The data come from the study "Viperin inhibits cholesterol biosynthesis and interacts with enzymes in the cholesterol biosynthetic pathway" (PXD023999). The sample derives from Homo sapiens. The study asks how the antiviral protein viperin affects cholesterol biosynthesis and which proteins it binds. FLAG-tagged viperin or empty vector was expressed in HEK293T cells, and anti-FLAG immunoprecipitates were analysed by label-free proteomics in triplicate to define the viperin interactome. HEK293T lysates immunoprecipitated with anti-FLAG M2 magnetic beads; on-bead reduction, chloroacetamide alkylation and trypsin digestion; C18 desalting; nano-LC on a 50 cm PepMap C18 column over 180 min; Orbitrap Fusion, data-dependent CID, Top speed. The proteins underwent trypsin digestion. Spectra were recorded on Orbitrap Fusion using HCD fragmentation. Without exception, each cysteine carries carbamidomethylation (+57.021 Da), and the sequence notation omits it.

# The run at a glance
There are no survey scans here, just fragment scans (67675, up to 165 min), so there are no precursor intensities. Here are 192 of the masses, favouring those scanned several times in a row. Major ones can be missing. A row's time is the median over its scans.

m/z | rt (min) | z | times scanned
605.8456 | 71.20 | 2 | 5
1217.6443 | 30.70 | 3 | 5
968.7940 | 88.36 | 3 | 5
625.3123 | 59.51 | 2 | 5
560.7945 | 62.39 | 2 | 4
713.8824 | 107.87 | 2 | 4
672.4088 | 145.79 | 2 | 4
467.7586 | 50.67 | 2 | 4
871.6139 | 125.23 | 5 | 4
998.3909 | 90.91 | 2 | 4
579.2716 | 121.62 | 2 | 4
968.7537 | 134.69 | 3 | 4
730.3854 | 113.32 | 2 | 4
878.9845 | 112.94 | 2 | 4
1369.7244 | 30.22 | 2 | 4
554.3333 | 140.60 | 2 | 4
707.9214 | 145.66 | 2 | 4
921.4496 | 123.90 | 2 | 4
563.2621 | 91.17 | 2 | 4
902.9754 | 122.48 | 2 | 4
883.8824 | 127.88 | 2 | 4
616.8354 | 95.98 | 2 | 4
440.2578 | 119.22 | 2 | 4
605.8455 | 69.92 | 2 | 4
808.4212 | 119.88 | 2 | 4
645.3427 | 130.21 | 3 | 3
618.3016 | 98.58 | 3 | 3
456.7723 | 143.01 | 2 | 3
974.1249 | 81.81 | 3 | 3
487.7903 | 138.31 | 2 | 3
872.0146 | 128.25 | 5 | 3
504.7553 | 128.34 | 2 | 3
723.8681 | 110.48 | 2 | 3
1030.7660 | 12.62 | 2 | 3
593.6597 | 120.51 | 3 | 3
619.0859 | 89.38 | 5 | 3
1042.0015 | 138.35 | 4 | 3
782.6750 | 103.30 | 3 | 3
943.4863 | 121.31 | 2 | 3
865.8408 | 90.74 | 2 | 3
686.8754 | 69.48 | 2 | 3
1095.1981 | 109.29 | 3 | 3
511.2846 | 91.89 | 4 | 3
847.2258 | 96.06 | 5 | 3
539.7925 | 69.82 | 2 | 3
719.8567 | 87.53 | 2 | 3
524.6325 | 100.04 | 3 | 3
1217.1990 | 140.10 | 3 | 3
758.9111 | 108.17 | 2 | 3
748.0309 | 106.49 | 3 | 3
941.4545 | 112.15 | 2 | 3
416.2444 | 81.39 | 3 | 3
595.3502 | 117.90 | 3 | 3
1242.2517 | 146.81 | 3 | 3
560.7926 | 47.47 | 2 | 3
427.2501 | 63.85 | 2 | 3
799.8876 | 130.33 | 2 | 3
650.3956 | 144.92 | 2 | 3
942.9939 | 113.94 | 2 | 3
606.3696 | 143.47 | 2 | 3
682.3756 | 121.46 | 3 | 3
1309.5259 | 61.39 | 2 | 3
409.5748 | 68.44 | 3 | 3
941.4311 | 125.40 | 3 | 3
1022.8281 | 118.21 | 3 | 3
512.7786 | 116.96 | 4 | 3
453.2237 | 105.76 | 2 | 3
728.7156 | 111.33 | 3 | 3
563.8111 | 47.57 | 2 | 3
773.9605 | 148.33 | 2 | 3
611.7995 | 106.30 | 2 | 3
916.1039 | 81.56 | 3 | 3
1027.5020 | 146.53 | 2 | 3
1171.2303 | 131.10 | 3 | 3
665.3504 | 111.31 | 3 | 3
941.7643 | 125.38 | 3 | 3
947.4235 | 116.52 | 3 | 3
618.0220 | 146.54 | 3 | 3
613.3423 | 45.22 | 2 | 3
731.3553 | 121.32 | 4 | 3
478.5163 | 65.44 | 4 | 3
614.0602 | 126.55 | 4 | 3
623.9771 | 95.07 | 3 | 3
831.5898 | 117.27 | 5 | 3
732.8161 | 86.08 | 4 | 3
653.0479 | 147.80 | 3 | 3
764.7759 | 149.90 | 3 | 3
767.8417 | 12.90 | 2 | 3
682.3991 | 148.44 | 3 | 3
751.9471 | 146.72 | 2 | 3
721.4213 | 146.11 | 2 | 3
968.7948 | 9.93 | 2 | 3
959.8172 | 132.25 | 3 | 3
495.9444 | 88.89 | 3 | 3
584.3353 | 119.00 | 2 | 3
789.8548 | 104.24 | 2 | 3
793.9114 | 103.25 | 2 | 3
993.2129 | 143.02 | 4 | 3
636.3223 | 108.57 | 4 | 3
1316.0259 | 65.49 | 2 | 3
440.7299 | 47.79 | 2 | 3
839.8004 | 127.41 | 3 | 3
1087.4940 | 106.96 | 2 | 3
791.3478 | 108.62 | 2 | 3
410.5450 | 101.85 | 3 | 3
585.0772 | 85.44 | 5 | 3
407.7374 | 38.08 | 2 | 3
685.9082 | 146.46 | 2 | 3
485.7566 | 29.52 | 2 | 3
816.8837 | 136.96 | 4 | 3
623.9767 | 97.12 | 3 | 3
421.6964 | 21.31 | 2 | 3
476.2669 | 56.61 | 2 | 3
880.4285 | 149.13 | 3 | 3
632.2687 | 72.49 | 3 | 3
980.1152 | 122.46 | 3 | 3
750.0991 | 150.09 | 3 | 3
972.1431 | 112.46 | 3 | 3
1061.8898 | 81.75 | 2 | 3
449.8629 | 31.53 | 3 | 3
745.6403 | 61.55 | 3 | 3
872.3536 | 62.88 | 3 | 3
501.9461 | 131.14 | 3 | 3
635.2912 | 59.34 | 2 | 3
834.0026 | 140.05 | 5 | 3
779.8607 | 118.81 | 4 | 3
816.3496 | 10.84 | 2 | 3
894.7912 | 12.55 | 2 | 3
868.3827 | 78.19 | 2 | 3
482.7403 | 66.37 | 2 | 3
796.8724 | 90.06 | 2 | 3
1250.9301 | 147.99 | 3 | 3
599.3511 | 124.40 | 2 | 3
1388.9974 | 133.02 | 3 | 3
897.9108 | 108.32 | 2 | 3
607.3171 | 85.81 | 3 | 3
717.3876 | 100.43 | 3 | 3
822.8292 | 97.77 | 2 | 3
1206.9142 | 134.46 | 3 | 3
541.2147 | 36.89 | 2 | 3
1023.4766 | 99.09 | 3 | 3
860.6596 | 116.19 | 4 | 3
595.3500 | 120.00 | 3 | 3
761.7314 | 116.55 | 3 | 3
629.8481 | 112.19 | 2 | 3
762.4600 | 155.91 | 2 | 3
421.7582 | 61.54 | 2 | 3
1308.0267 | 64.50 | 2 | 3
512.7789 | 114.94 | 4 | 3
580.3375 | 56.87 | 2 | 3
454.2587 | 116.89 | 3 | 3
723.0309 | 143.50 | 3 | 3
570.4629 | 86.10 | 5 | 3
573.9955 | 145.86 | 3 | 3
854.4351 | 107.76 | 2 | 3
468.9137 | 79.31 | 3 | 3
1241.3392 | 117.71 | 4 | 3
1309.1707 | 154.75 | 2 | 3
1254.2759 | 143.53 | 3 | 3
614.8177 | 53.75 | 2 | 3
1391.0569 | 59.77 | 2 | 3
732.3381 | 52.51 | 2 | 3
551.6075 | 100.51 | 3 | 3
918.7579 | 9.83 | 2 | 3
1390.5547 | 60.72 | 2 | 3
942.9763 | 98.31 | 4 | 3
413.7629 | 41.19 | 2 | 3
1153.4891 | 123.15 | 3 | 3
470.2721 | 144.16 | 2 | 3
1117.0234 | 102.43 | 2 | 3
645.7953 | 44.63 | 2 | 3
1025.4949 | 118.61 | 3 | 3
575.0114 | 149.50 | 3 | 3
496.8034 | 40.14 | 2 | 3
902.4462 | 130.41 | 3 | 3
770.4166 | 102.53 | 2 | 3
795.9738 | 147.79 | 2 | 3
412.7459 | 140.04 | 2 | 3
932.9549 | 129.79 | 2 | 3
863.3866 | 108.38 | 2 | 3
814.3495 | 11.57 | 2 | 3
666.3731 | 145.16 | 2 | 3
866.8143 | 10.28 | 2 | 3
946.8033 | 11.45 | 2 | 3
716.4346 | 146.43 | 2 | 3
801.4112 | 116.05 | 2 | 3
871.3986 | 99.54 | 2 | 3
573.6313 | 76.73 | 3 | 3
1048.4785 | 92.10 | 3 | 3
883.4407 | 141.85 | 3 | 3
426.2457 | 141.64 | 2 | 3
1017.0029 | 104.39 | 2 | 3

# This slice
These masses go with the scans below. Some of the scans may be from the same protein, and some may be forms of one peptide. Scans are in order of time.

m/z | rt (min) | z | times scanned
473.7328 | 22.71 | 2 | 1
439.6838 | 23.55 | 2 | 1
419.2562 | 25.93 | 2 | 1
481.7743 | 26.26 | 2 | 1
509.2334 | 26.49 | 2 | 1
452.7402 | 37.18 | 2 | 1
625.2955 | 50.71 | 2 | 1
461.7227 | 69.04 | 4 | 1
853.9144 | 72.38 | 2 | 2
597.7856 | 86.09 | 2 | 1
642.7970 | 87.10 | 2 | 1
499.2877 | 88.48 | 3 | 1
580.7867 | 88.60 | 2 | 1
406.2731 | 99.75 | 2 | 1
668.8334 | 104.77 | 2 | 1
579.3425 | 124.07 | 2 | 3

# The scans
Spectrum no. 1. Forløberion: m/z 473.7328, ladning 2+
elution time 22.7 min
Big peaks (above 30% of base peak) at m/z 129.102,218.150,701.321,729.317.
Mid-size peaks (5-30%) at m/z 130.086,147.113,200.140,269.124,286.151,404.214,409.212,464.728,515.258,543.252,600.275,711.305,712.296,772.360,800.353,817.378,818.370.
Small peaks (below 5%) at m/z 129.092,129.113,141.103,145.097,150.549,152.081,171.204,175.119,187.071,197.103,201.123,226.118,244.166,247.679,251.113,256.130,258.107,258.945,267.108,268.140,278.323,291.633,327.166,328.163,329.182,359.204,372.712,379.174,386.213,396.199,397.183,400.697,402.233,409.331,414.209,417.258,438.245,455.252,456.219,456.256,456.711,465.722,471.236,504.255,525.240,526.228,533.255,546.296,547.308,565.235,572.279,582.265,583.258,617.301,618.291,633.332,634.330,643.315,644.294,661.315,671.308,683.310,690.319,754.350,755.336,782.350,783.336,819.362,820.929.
Ranking:
  ERQEGEAK (prob. 99%)
From: DNA repair protein RAD50 (RAD50, Q92878)
Interpreted peaks:
147.113: y1
218.150: y2
404.214: y4
533.255: y5
661.315: y6
409.212: y7^2
286.151: b2
414.209: b3
543.252: b4
600.275: b5
729.317: b6
800.353: b7
129.102: y1-H2O
130.086: y1-NH3
200.140: y2-H2O
201.123: y2-NH3
329.182: y3-H2O
644.294: y6-NH3
400.697: y7-NH3^2
268.140: b2-H2O
269.124: b2-NH3
396.199: b3-H2O
397.183: b3-NH3
525.240: b4-H2O
526.228: b4-NH3
582.265: b5-H2O
291.633: b5-H2O^2
711.305: b6-H2O
712.296: b6-NH3
782.350: b7-H2O
386.213: a3
515.258: a4
572.279: a5
701.321: a6
772.360: a7
464.728: parent-H2O^2
187.071: internal EG
258.107: internal QE
129.113: imm(R)

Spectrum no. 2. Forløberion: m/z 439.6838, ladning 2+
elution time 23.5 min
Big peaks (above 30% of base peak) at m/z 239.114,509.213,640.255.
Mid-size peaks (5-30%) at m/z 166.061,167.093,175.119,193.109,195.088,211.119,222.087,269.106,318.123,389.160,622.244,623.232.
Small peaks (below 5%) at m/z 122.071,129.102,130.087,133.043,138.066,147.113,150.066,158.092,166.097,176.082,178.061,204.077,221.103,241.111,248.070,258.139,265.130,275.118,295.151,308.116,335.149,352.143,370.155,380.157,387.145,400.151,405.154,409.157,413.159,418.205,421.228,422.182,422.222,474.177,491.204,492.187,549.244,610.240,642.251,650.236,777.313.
Ranking:
  THMSSCR (prob. 99%)
From: Zinc finger CCHC domain-containing protein 17 (ZCCHC17, Q9NP64)
Interpreted peaks:
175.119: y1
335.149: y2
422.182: y3
509.213: y4
640.255: y5
777.313: y6
389.160: y6^2
239.114: b2
370.155: b3
158.092: y1-NH3
318.123: y2-NH3
405.154: y3-NH3
491.204: y4-H2O
492.187: y4-NH3
622.244: y5-H2O
623.232: y5-NH3
380.157: y6-H2O^2
221.103: b2-H2O
352.143: b3-H2O
211.119: a2
241.111: internal HM-CO
248.070: internal SC
269.106: internal HM
133.043: imm(C(cam))

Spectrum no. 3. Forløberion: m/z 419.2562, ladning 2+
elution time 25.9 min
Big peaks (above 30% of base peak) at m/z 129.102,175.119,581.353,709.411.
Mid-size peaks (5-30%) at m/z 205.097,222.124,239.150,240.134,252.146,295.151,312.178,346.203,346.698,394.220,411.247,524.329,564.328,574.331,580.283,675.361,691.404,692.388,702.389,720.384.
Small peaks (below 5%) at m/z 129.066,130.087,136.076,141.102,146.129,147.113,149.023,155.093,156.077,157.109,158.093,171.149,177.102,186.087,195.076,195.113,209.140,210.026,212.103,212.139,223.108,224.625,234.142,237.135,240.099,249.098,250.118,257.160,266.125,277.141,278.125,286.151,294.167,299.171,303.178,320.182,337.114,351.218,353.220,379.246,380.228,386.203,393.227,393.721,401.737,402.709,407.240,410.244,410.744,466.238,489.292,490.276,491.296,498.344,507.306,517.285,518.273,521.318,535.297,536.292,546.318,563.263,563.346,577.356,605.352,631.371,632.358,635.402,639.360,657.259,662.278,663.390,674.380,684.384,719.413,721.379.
Ranking:
  KQGLVHR (prob. 99%)
From: Zinc finger CCHC domain-containing protein 17 (ZCCHC17, Q9NP64)
Interpreted peaks:
175.119: y1
312.178: y2
411.247: y3
524.329: y4
581.353: y5
709.411: y6
257.160: b2
663.390: b6
157.109: y1-H2O
158.093: y1-NH3
294.167: y2-H2O
295.151: y2-NH3
394.220: y3-NH3
507.306: y4-NH3
564.328: y5-NH3
692.388: y6-NH3
346.698: y6-NH3^2
239.150: b2-H2O
240.134: b2-NH3
635.402: a6
410.744: parent-NH3^2
186.087: internal QG
209.140: internal VH-CO
237.135: internal VH
299.171: internal QGL
407.240: internal GLVH

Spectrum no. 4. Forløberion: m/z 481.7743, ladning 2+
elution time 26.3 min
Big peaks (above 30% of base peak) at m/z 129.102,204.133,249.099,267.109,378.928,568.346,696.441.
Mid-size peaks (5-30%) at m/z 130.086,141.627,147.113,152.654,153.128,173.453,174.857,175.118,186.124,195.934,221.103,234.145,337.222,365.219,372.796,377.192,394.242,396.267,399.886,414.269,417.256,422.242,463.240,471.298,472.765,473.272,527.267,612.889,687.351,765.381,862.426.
Ranking:
  EHKPGPIGK (prob. 99%)
From: Protein PRRC2C (PRRC2C, Q9Y520)
Interpreted peaks:
147.113: y1
204.133: y2
414.269: y4
471.298: y5
568.346: y6
696.441: y7
417.256: y8^2
267.109: b2
129.102: y1-H2O
130.086: y1-NH3
186.124: y2-H2O
249.099: b2-H2O
377.192: b3-H2O
472.765: parent-H2O^2
365.219: internal PGPI
422.242: internal PGPIG

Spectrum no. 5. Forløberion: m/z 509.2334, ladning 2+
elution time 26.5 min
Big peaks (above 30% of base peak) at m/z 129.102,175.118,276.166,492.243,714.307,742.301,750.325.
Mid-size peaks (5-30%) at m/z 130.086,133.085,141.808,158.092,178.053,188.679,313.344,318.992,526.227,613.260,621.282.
Ranking:
  (pyro)-QREESETR (prob. 99%)
From: Protein PRRC2C (PRRC2C, Q9Y520)
Interpreted peaks:
175.118: y1
276.166: y2
492.243: y4
621.282: y5
750.325: y6
526.227: b4
613.260: b5
742.301: b6
158.092: y1-NH3
714.307: a6

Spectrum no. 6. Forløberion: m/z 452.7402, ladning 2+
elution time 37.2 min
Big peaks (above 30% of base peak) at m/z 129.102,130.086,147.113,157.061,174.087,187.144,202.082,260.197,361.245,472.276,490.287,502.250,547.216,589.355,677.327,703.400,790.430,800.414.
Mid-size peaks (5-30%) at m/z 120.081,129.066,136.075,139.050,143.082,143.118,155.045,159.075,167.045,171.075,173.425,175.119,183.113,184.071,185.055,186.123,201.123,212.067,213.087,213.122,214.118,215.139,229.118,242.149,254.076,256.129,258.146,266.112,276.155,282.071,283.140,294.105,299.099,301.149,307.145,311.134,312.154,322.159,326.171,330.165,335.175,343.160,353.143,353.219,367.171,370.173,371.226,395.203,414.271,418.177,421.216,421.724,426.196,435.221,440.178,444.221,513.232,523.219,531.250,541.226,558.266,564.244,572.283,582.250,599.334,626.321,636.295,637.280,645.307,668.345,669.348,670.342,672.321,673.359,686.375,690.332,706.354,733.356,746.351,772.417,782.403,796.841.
Ranking:
  NSNVETLK (prob. 99%)
From: DNA repair protein RAD50 (RAD50, Q92878)
Interpreted peaks:
147.113: y1
260.197: y2
361.245: y3
490.287: y4
589.355: y5
703.400: y6
790.430: y7
202.082: b2
129.102: y1-H2O
130.086: y1-NH3
472.276: y4-H2O
686.375: y6-NH3
772.417: y7-H2O
184.071: b2-H2O
185.055: b2-NH3
299.099: b3-NH3
174.087: a2
283.140: internal SNV-H2O
301.149: internal SNV
312.154: internal VET-H2O
330.165: internal VET
343.160: internal NVE

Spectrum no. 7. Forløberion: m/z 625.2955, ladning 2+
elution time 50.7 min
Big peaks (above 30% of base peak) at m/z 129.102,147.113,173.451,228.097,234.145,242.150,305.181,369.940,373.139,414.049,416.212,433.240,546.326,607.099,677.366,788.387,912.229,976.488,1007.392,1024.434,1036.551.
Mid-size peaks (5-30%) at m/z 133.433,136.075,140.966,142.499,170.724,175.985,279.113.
Ranking:
  DGTGNQMLQASK (prob. 99%)
From: a variant or close relative of Intermembrane lipid transfer protein VPS13A (VPS13A, Q96RL7)
Interpreted peaks:
147.113: y1
234.145: y2
305.181: y3
433.240: y4
546.326: y5
677.366: y6
976.488: y9
129.102: y1-H2O
416.212: y4-NH3
242.150: internal LQ

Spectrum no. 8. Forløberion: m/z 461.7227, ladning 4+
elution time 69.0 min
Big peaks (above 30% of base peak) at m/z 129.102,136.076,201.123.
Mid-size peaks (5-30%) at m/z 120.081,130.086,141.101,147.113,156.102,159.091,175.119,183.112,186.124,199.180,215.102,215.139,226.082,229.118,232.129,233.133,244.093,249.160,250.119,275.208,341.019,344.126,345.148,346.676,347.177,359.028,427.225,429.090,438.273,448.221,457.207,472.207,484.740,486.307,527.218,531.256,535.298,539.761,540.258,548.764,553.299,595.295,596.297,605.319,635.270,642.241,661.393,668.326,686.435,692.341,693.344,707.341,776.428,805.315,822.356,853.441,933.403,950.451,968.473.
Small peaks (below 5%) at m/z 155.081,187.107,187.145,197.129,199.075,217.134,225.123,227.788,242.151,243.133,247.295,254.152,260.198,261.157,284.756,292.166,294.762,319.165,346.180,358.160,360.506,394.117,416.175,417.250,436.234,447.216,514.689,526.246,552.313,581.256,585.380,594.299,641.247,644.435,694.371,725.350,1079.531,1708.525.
Ranking:
  DIENYIQDGKDDYKK (prob. 99%)
From: DNA repair protein RAD50 (RAD50, Q92878)
Interpreted peaks:
147.113: y1
275.208: y2
438.273: y3
553.299: y4
668.326: y5
853.441: y7
427.225: y7^2
968.473: y8
484.740: y8^2
548.764: y9^2
605.319: y10^2
229.118: b2
358.160: b3
472.207: b4
635.270: b5
129.102: y1-H2O
130.086: y1-NH3
950.451: y8-H2O
539.761: y9-H2O^2
540.258: y9-NH3^2
596.297: y10-H2O^2
201.123: a2
186.124: internal GK
215.139: internal IE-CO
225.123: internal IE-H2O
226.082: internal EN-H2O
242.151: internal IQ
243.133: internal IE
244.093: internal EN
292.166: internal YK
416.175: internal DGKD
136.076: imm(Y)

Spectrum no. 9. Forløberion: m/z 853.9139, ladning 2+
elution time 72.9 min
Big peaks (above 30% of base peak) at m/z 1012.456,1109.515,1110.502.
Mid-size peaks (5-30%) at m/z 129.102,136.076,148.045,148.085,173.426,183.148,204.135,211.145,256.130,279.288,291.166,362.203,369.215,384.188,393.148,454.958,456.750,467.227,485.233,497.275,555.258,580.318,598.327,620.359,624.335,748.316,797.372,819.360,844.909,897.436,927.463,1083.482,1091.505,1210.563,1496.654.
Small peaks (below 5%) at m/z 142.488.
Ranking:
  LPSAQTPN(deam)GTDYVASGK (prob. 99%)
From: Protein PRRC2C (PRRC2C, Q9Y520)
Interpreted peaks:
204.135: y2
291.166: y3
362.203: y4
624.335: y6
897.436: y9
1012.456: y10
1109.515: y11
555.258: y11^2
1210.563: y12
797.372: y16^2
211.145: b2
369.215: b4
497.275: b5
598.327: b6
1083.482: b11
129.102: y1-H2O
1091.505: y11-H2O
580.318: b6-H2O
183.148: a2
844.909: parent-H2O^2
256.130: internal PSA
384.188: internal PSAQ
136.076: imm(Y)

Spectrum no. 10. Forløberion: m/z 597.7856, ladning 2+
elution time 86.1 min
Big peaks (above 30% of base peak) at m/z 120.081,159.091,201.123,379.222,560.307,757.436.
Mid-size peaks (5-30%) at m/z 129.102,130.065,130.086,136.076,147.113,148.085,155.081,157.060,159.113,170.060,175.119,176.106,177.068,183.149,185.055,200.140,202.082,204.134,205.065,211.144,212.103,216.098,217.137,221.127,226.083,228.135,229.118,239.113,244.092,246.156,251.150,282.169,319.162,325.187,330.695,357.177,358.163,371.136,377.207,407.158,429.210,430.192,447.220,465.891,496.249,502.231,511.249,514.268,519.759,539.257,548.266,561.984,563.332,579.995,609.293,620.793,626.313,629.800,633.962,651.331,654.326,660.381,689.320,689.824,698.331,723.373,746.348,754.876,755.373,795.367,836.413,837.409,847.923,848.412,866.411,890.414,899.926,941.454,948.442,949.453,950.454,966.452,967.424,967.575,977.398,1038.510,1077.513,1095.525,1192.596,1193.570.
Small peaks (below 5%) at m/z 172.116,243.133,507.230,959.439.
Against scan 8, the neutral mass is about 649.31 Da lighter. Shared peaks include that scan's b2, b3 and y1. Moved by the same mass: that scan's y7 to 204.134 (y2 here), y8 to 319.162 (y3 here).
Ranking:
  DIENYIQDGK (prob. 99%)
From: DNA repair protein RAD50 (RAD50, Q92878)
Interpreted peaks:
147.113: y1
204.134: y2
319.162: y3
447.220: y4
560.307: y5
723.373: y6
837.409: y7
966.452: y8
229.118: b2
358.163: b3
129.102: y1-H2O
130.086: y1-NH3
429.210: y4-H2O
430.192: y4-NH3
948.442: y8-H2O
201.123: a2
357.177: internal IEN
407.158: internal ENY
136.076: imm(Y)
Looks chimeric with: NLPLPPPPPPR (2+, m/z 597.85): y1 175.119, b2 228.135, b3 325.187, y5 563.332, y6 660.381, y7 757.436, y9 967.575

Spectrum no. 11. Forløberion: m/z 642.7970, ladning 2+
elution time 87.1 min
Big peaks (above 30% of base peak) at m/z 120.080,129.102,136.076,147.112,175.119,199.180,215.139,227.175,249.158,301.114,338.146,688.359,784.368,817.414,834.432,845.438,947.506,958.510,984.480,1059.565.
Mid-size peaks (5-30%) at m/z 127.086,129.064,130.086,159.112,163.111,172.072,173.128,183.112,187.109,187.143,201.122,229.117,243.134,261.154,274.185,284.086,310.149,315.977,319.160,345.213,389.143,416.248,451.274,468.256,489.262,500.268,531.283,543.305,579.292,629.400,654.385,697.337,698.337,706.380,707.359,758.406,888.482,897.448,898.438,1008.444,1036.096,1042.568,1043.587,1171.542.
Ranking:
  NGESLSMDYIR (prob. 99%)
From: Intermembrane lipid transfer protein VPS13A (VPS13A, Q96RL7)
Interpreted peaks:
175.119: y1
451.274: y3
697.337: y5
784.368: y6
897.448: y7
984.480: y8
172.072: b2
301.114: b3
284.086: b3-NH3
136.076: imm(Y)

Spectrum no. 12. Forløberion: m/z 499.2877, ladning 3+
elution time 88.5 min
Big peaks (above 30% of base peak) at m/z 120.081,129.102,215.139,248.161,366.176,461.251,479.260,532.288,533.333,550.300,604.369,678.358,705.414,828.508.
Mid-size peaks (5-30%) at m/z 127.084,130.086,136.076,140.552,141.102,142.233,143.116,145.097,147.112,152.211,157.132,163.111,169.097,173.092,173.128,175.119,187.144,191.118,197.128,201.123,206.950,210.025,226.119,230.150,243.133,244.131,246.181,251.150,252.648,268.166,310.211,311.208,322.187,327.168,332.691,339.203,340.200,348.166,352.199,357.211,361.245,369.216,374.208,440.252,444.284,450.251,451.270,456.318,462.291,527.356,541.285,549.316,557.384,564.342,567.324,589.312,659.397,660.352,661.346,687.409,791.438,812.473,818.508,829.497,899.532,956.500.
Ranking:
  EVHLAQLTAATLTK (prob. 99%)
From: Intermembrane lipid transfer protein VPS13A (VPS13A, Q96RL7)
Interpreted peaks:
147.112: y1
248.161: y2
361.245: y3
462.291: y4
533.333: y5
604.369: y6
705.414: y7
818.508: y8
366.176: b3
479.260: b4
550.300: b5
678.358: b6
791.438: b7
129.102: y1-H2O
130.086: y1-NH3
230.150: y2-H2O
444.284: y4-H2O
687.409: y7-H2O
348.166: b3-H2O
461.251: b4-H2O
532.288: b5-H2O
660.352: b6-H2O
201.123: a2
451.270: a4
145.097: internal TA-CO
173.092: internal TA
187.144: internal LT-CO
197.128: internal LT-H2O
215.139: internal LT
226.119: internal TAA-H2O
244.131: internal TAA
251.150: internal HL
322.187: internal HLA
357.211: internal LTAA

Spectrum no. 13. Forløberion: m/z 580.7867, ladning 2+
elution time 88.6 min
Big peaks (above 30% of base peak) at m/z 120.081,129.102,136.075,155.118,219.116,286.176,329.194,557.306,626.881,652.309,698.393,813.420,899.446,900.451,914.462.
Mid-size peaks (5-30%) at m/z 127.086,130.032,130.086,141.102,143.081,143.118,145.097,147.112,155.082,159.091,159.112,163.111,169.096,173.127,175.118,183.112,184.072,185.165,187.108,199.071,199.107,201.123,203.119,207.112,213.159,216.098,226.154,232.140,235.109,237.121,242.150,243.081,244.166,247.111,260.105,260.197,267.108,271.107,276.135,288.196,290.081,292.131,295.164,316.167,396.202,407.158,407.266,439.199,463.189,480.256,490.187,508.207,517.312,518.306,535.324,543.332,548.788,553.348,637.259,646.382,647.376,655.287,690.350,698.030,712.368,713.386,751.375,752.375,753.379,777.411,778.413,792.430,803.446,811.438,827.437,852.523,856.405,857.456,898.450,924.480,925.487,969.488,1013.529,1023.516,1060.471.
Ranking:
  M(ox)VTDYGAFIK (prob. 99%)
From: Zinc finger CCHC domain-containing protein 17 (ZCCHC17, Q9NP64)
Interpreted peaks:
147.112: y1
260.197: y2
407.266: y3
535.324: y5
698.393: y6
813.420: y7
914.462: y8
1013.529: y9
247.111: b2
463.189: b4
129.102: y1-H2O
130.086: y1-NH3
183.112: b2-CH4SO
219.116: a2
548.788: parent-CH4SO^2
276.135: internal GAF
292.131: internal YGA
407.158: internal DYGA
439.199: internal YGAF
120.081: imm(F)
136.075: imm(Y)

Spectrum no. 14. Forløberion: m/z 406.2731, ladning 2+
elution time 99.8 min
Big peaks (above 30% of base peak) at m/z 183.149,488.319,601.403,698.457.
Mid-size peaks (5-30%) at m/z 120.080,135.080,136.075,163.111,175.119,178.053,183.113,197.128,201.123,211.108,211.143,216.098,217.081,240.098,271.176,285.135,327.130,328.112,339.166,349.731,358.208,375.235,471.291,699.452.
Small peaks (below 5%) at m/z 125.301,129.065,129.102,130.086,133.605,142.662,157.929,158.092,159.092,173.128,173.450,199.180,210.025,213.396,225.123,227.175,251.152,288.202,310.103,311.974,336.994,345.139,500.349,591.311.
Ranking:
  LPLISLR (prob. 98%)
From: Intermembrane lipid transfer protein VPS13A (VPS13A, Q96RL7) (or a close relative)
Interpreted peaks:
175.119: y1
288.202: y2
375.235: y3
488.319: y4
601.403: y5
698.457: y6
349.731: y6^2
211.143: b2
158.092: y1-NH3
271.176: y2-NH3
358.208: y3-NH3
471.291: y4-NH3
183.149: a2
173.128: internal IS-CO
183.113: internal IS-H2O
199.180: internal LI-CO
201.123: internal IS
227.175: internal LI

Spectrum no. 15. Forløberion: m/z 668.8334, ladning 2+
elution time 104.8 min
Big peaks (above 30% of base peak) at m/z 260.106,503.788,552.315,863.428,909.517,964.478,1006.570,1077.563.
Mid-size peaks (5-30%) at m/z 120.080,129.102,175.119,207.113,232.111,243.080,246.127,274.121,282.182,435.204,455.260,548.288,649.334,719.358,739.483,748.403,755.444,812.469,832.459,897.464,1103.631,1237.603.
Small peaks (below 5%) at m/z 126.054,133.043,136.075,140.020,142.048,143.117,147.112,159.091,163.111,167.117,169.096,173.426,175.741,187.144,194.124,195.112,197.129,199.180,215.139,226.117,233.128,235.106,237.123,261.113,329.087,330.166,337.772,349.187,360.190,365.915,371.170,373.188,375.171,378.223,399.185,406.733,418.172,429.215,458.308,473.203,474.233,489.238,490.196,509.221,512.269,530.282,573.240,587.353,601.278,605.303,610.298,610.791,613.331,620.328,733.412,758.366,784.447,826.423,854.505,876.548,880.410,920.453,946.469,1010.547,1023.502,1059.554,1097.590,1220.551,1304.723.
Ranking:
  VCLTDVTIMER (prob. 99%)
From: DNA repair protein RAD50 (RAD50, Q92878)
Interpreted peaks:
175.119: y1
435.204: y3
548.288: y4
649.334: y5
748.403: y6
863.428: y7
964.478: y8
1077.563: y9
1237.603: y10
260.106: b2
373.188: b3
474.233: b4
418.172: y3-NH3
530.282: y4-H2O
946.469: y8-H2O
1059.554: y9-H2O
1220.551: y10-NH3
610.298: y10-H2O^2
610.791: y10-NH3^2
232.111: a2
330.166: internal LTD
375.171: internal CLT
490.196: internal CLTD
133.043: imm(C(cam))
Looks chimeric with: SFPPPGPAEGLLR (2+, m/z 669.36): b4 429.215, y4 458.308, y5 587.353, y7 755.444, y8 812.469, y9 909.517, y10 1006.570

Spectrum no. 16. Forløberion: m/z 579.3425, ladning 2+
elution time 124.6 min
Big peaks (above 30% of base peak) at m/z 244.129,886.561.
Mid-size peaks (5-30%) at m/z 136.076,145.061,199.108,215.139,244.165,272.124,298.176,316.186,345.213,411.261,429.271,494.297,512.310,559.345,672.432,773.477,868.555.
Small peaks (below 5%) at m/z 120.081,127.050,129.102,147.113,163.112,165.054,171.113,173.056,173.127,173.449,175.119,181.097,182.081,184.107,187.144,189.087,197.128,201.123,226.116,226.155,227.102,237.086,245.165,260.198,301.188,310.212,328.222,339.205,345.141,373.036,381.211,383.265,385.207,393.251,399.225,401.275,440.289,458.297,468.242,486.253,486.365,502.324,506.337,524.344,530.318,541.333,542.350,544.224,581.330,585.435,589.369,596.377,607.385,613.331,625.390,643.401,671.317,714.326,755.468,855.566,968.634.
Ranking:
  LDEKLGILEK (prob. 90%)
From: Protein PRRC2C (PRRC2C, Q9Y520)
Interpreted peaks:
147.113: y1
502.324: y4
559.345: y5
672.432: y6
486.253: b4
129.102: y1-H2O
541.333: y5-H2O
468.242: b4-H2O
581.330: b5-H2O
201.123: a2

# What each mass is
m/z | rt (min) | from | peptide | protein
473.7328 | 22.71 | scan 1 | ERQEGEAK | RAD50
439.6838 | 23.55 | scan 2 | THMSSCR | ZCCHC17
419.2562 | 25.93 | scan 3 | KQGLVHR | ZCCHC17
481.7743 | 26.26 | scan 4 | EHKPGPIGK | PRRC2C
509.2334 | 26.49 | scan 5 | (pyro)-QREESETR | PRRC2C
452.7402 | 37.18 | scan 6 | NSNVETLK | RAD50
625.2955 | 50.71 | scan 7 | DGTGNQMLQASK | a variant or close relative of VPS13A
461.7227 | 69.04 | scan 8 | DIENYIQDGKDDYKK | RAD50
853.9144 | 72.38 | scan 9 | LPSAQTPN(deam)GTDYVASGK | PRRC2C
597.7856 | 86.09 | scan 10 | DIENYIQDGK | RAD50
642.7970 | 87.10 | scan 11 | NGESLSMDYIR | VPS13A
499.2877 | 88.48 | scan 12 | EVHLAQLTAATLTK | VPS13A
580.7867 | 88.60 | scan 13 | M(ox)VTDYGAFIK | ZCCHC17
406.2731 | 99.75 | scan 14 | LPLISLR | VPS13A (or a close relative)
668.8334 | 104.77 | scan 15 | VCLTDVTIMER | RAD50
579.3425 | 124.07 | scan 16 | LDEKLGILEK | PRRC2C

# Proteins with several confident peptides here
- Scans 1, 6, 8, 10 and 15: 5 peptides of DNA repair protein RAD50 (RAD50, Q92878). These scans cover residues 402-409, 494-501, 787-797 and 960-974 of its 1312 residues.
- Scans 2, 3 and 13: 3 peptides of Zinc finger CCHC domain-containing protein 17 (ZCCHC17, Q9NP64). These scans cover residues 25-34 and 40-53 of its 241 residues.
- Scans 4, 5, 9 and 16: 4 peptides of Protein PRRC2C (PRRC2C, Q9Y520). These scans cover residues 488-497, 1238-1245, 1960-1976 and 2111-2119 of its 2896 residues.
- Scans 7, 11, 12 and 14: 4 peptides of Intermembrane lipid transfer protein VPS13A (VPS13A, Q96RL7) or of its close relatives.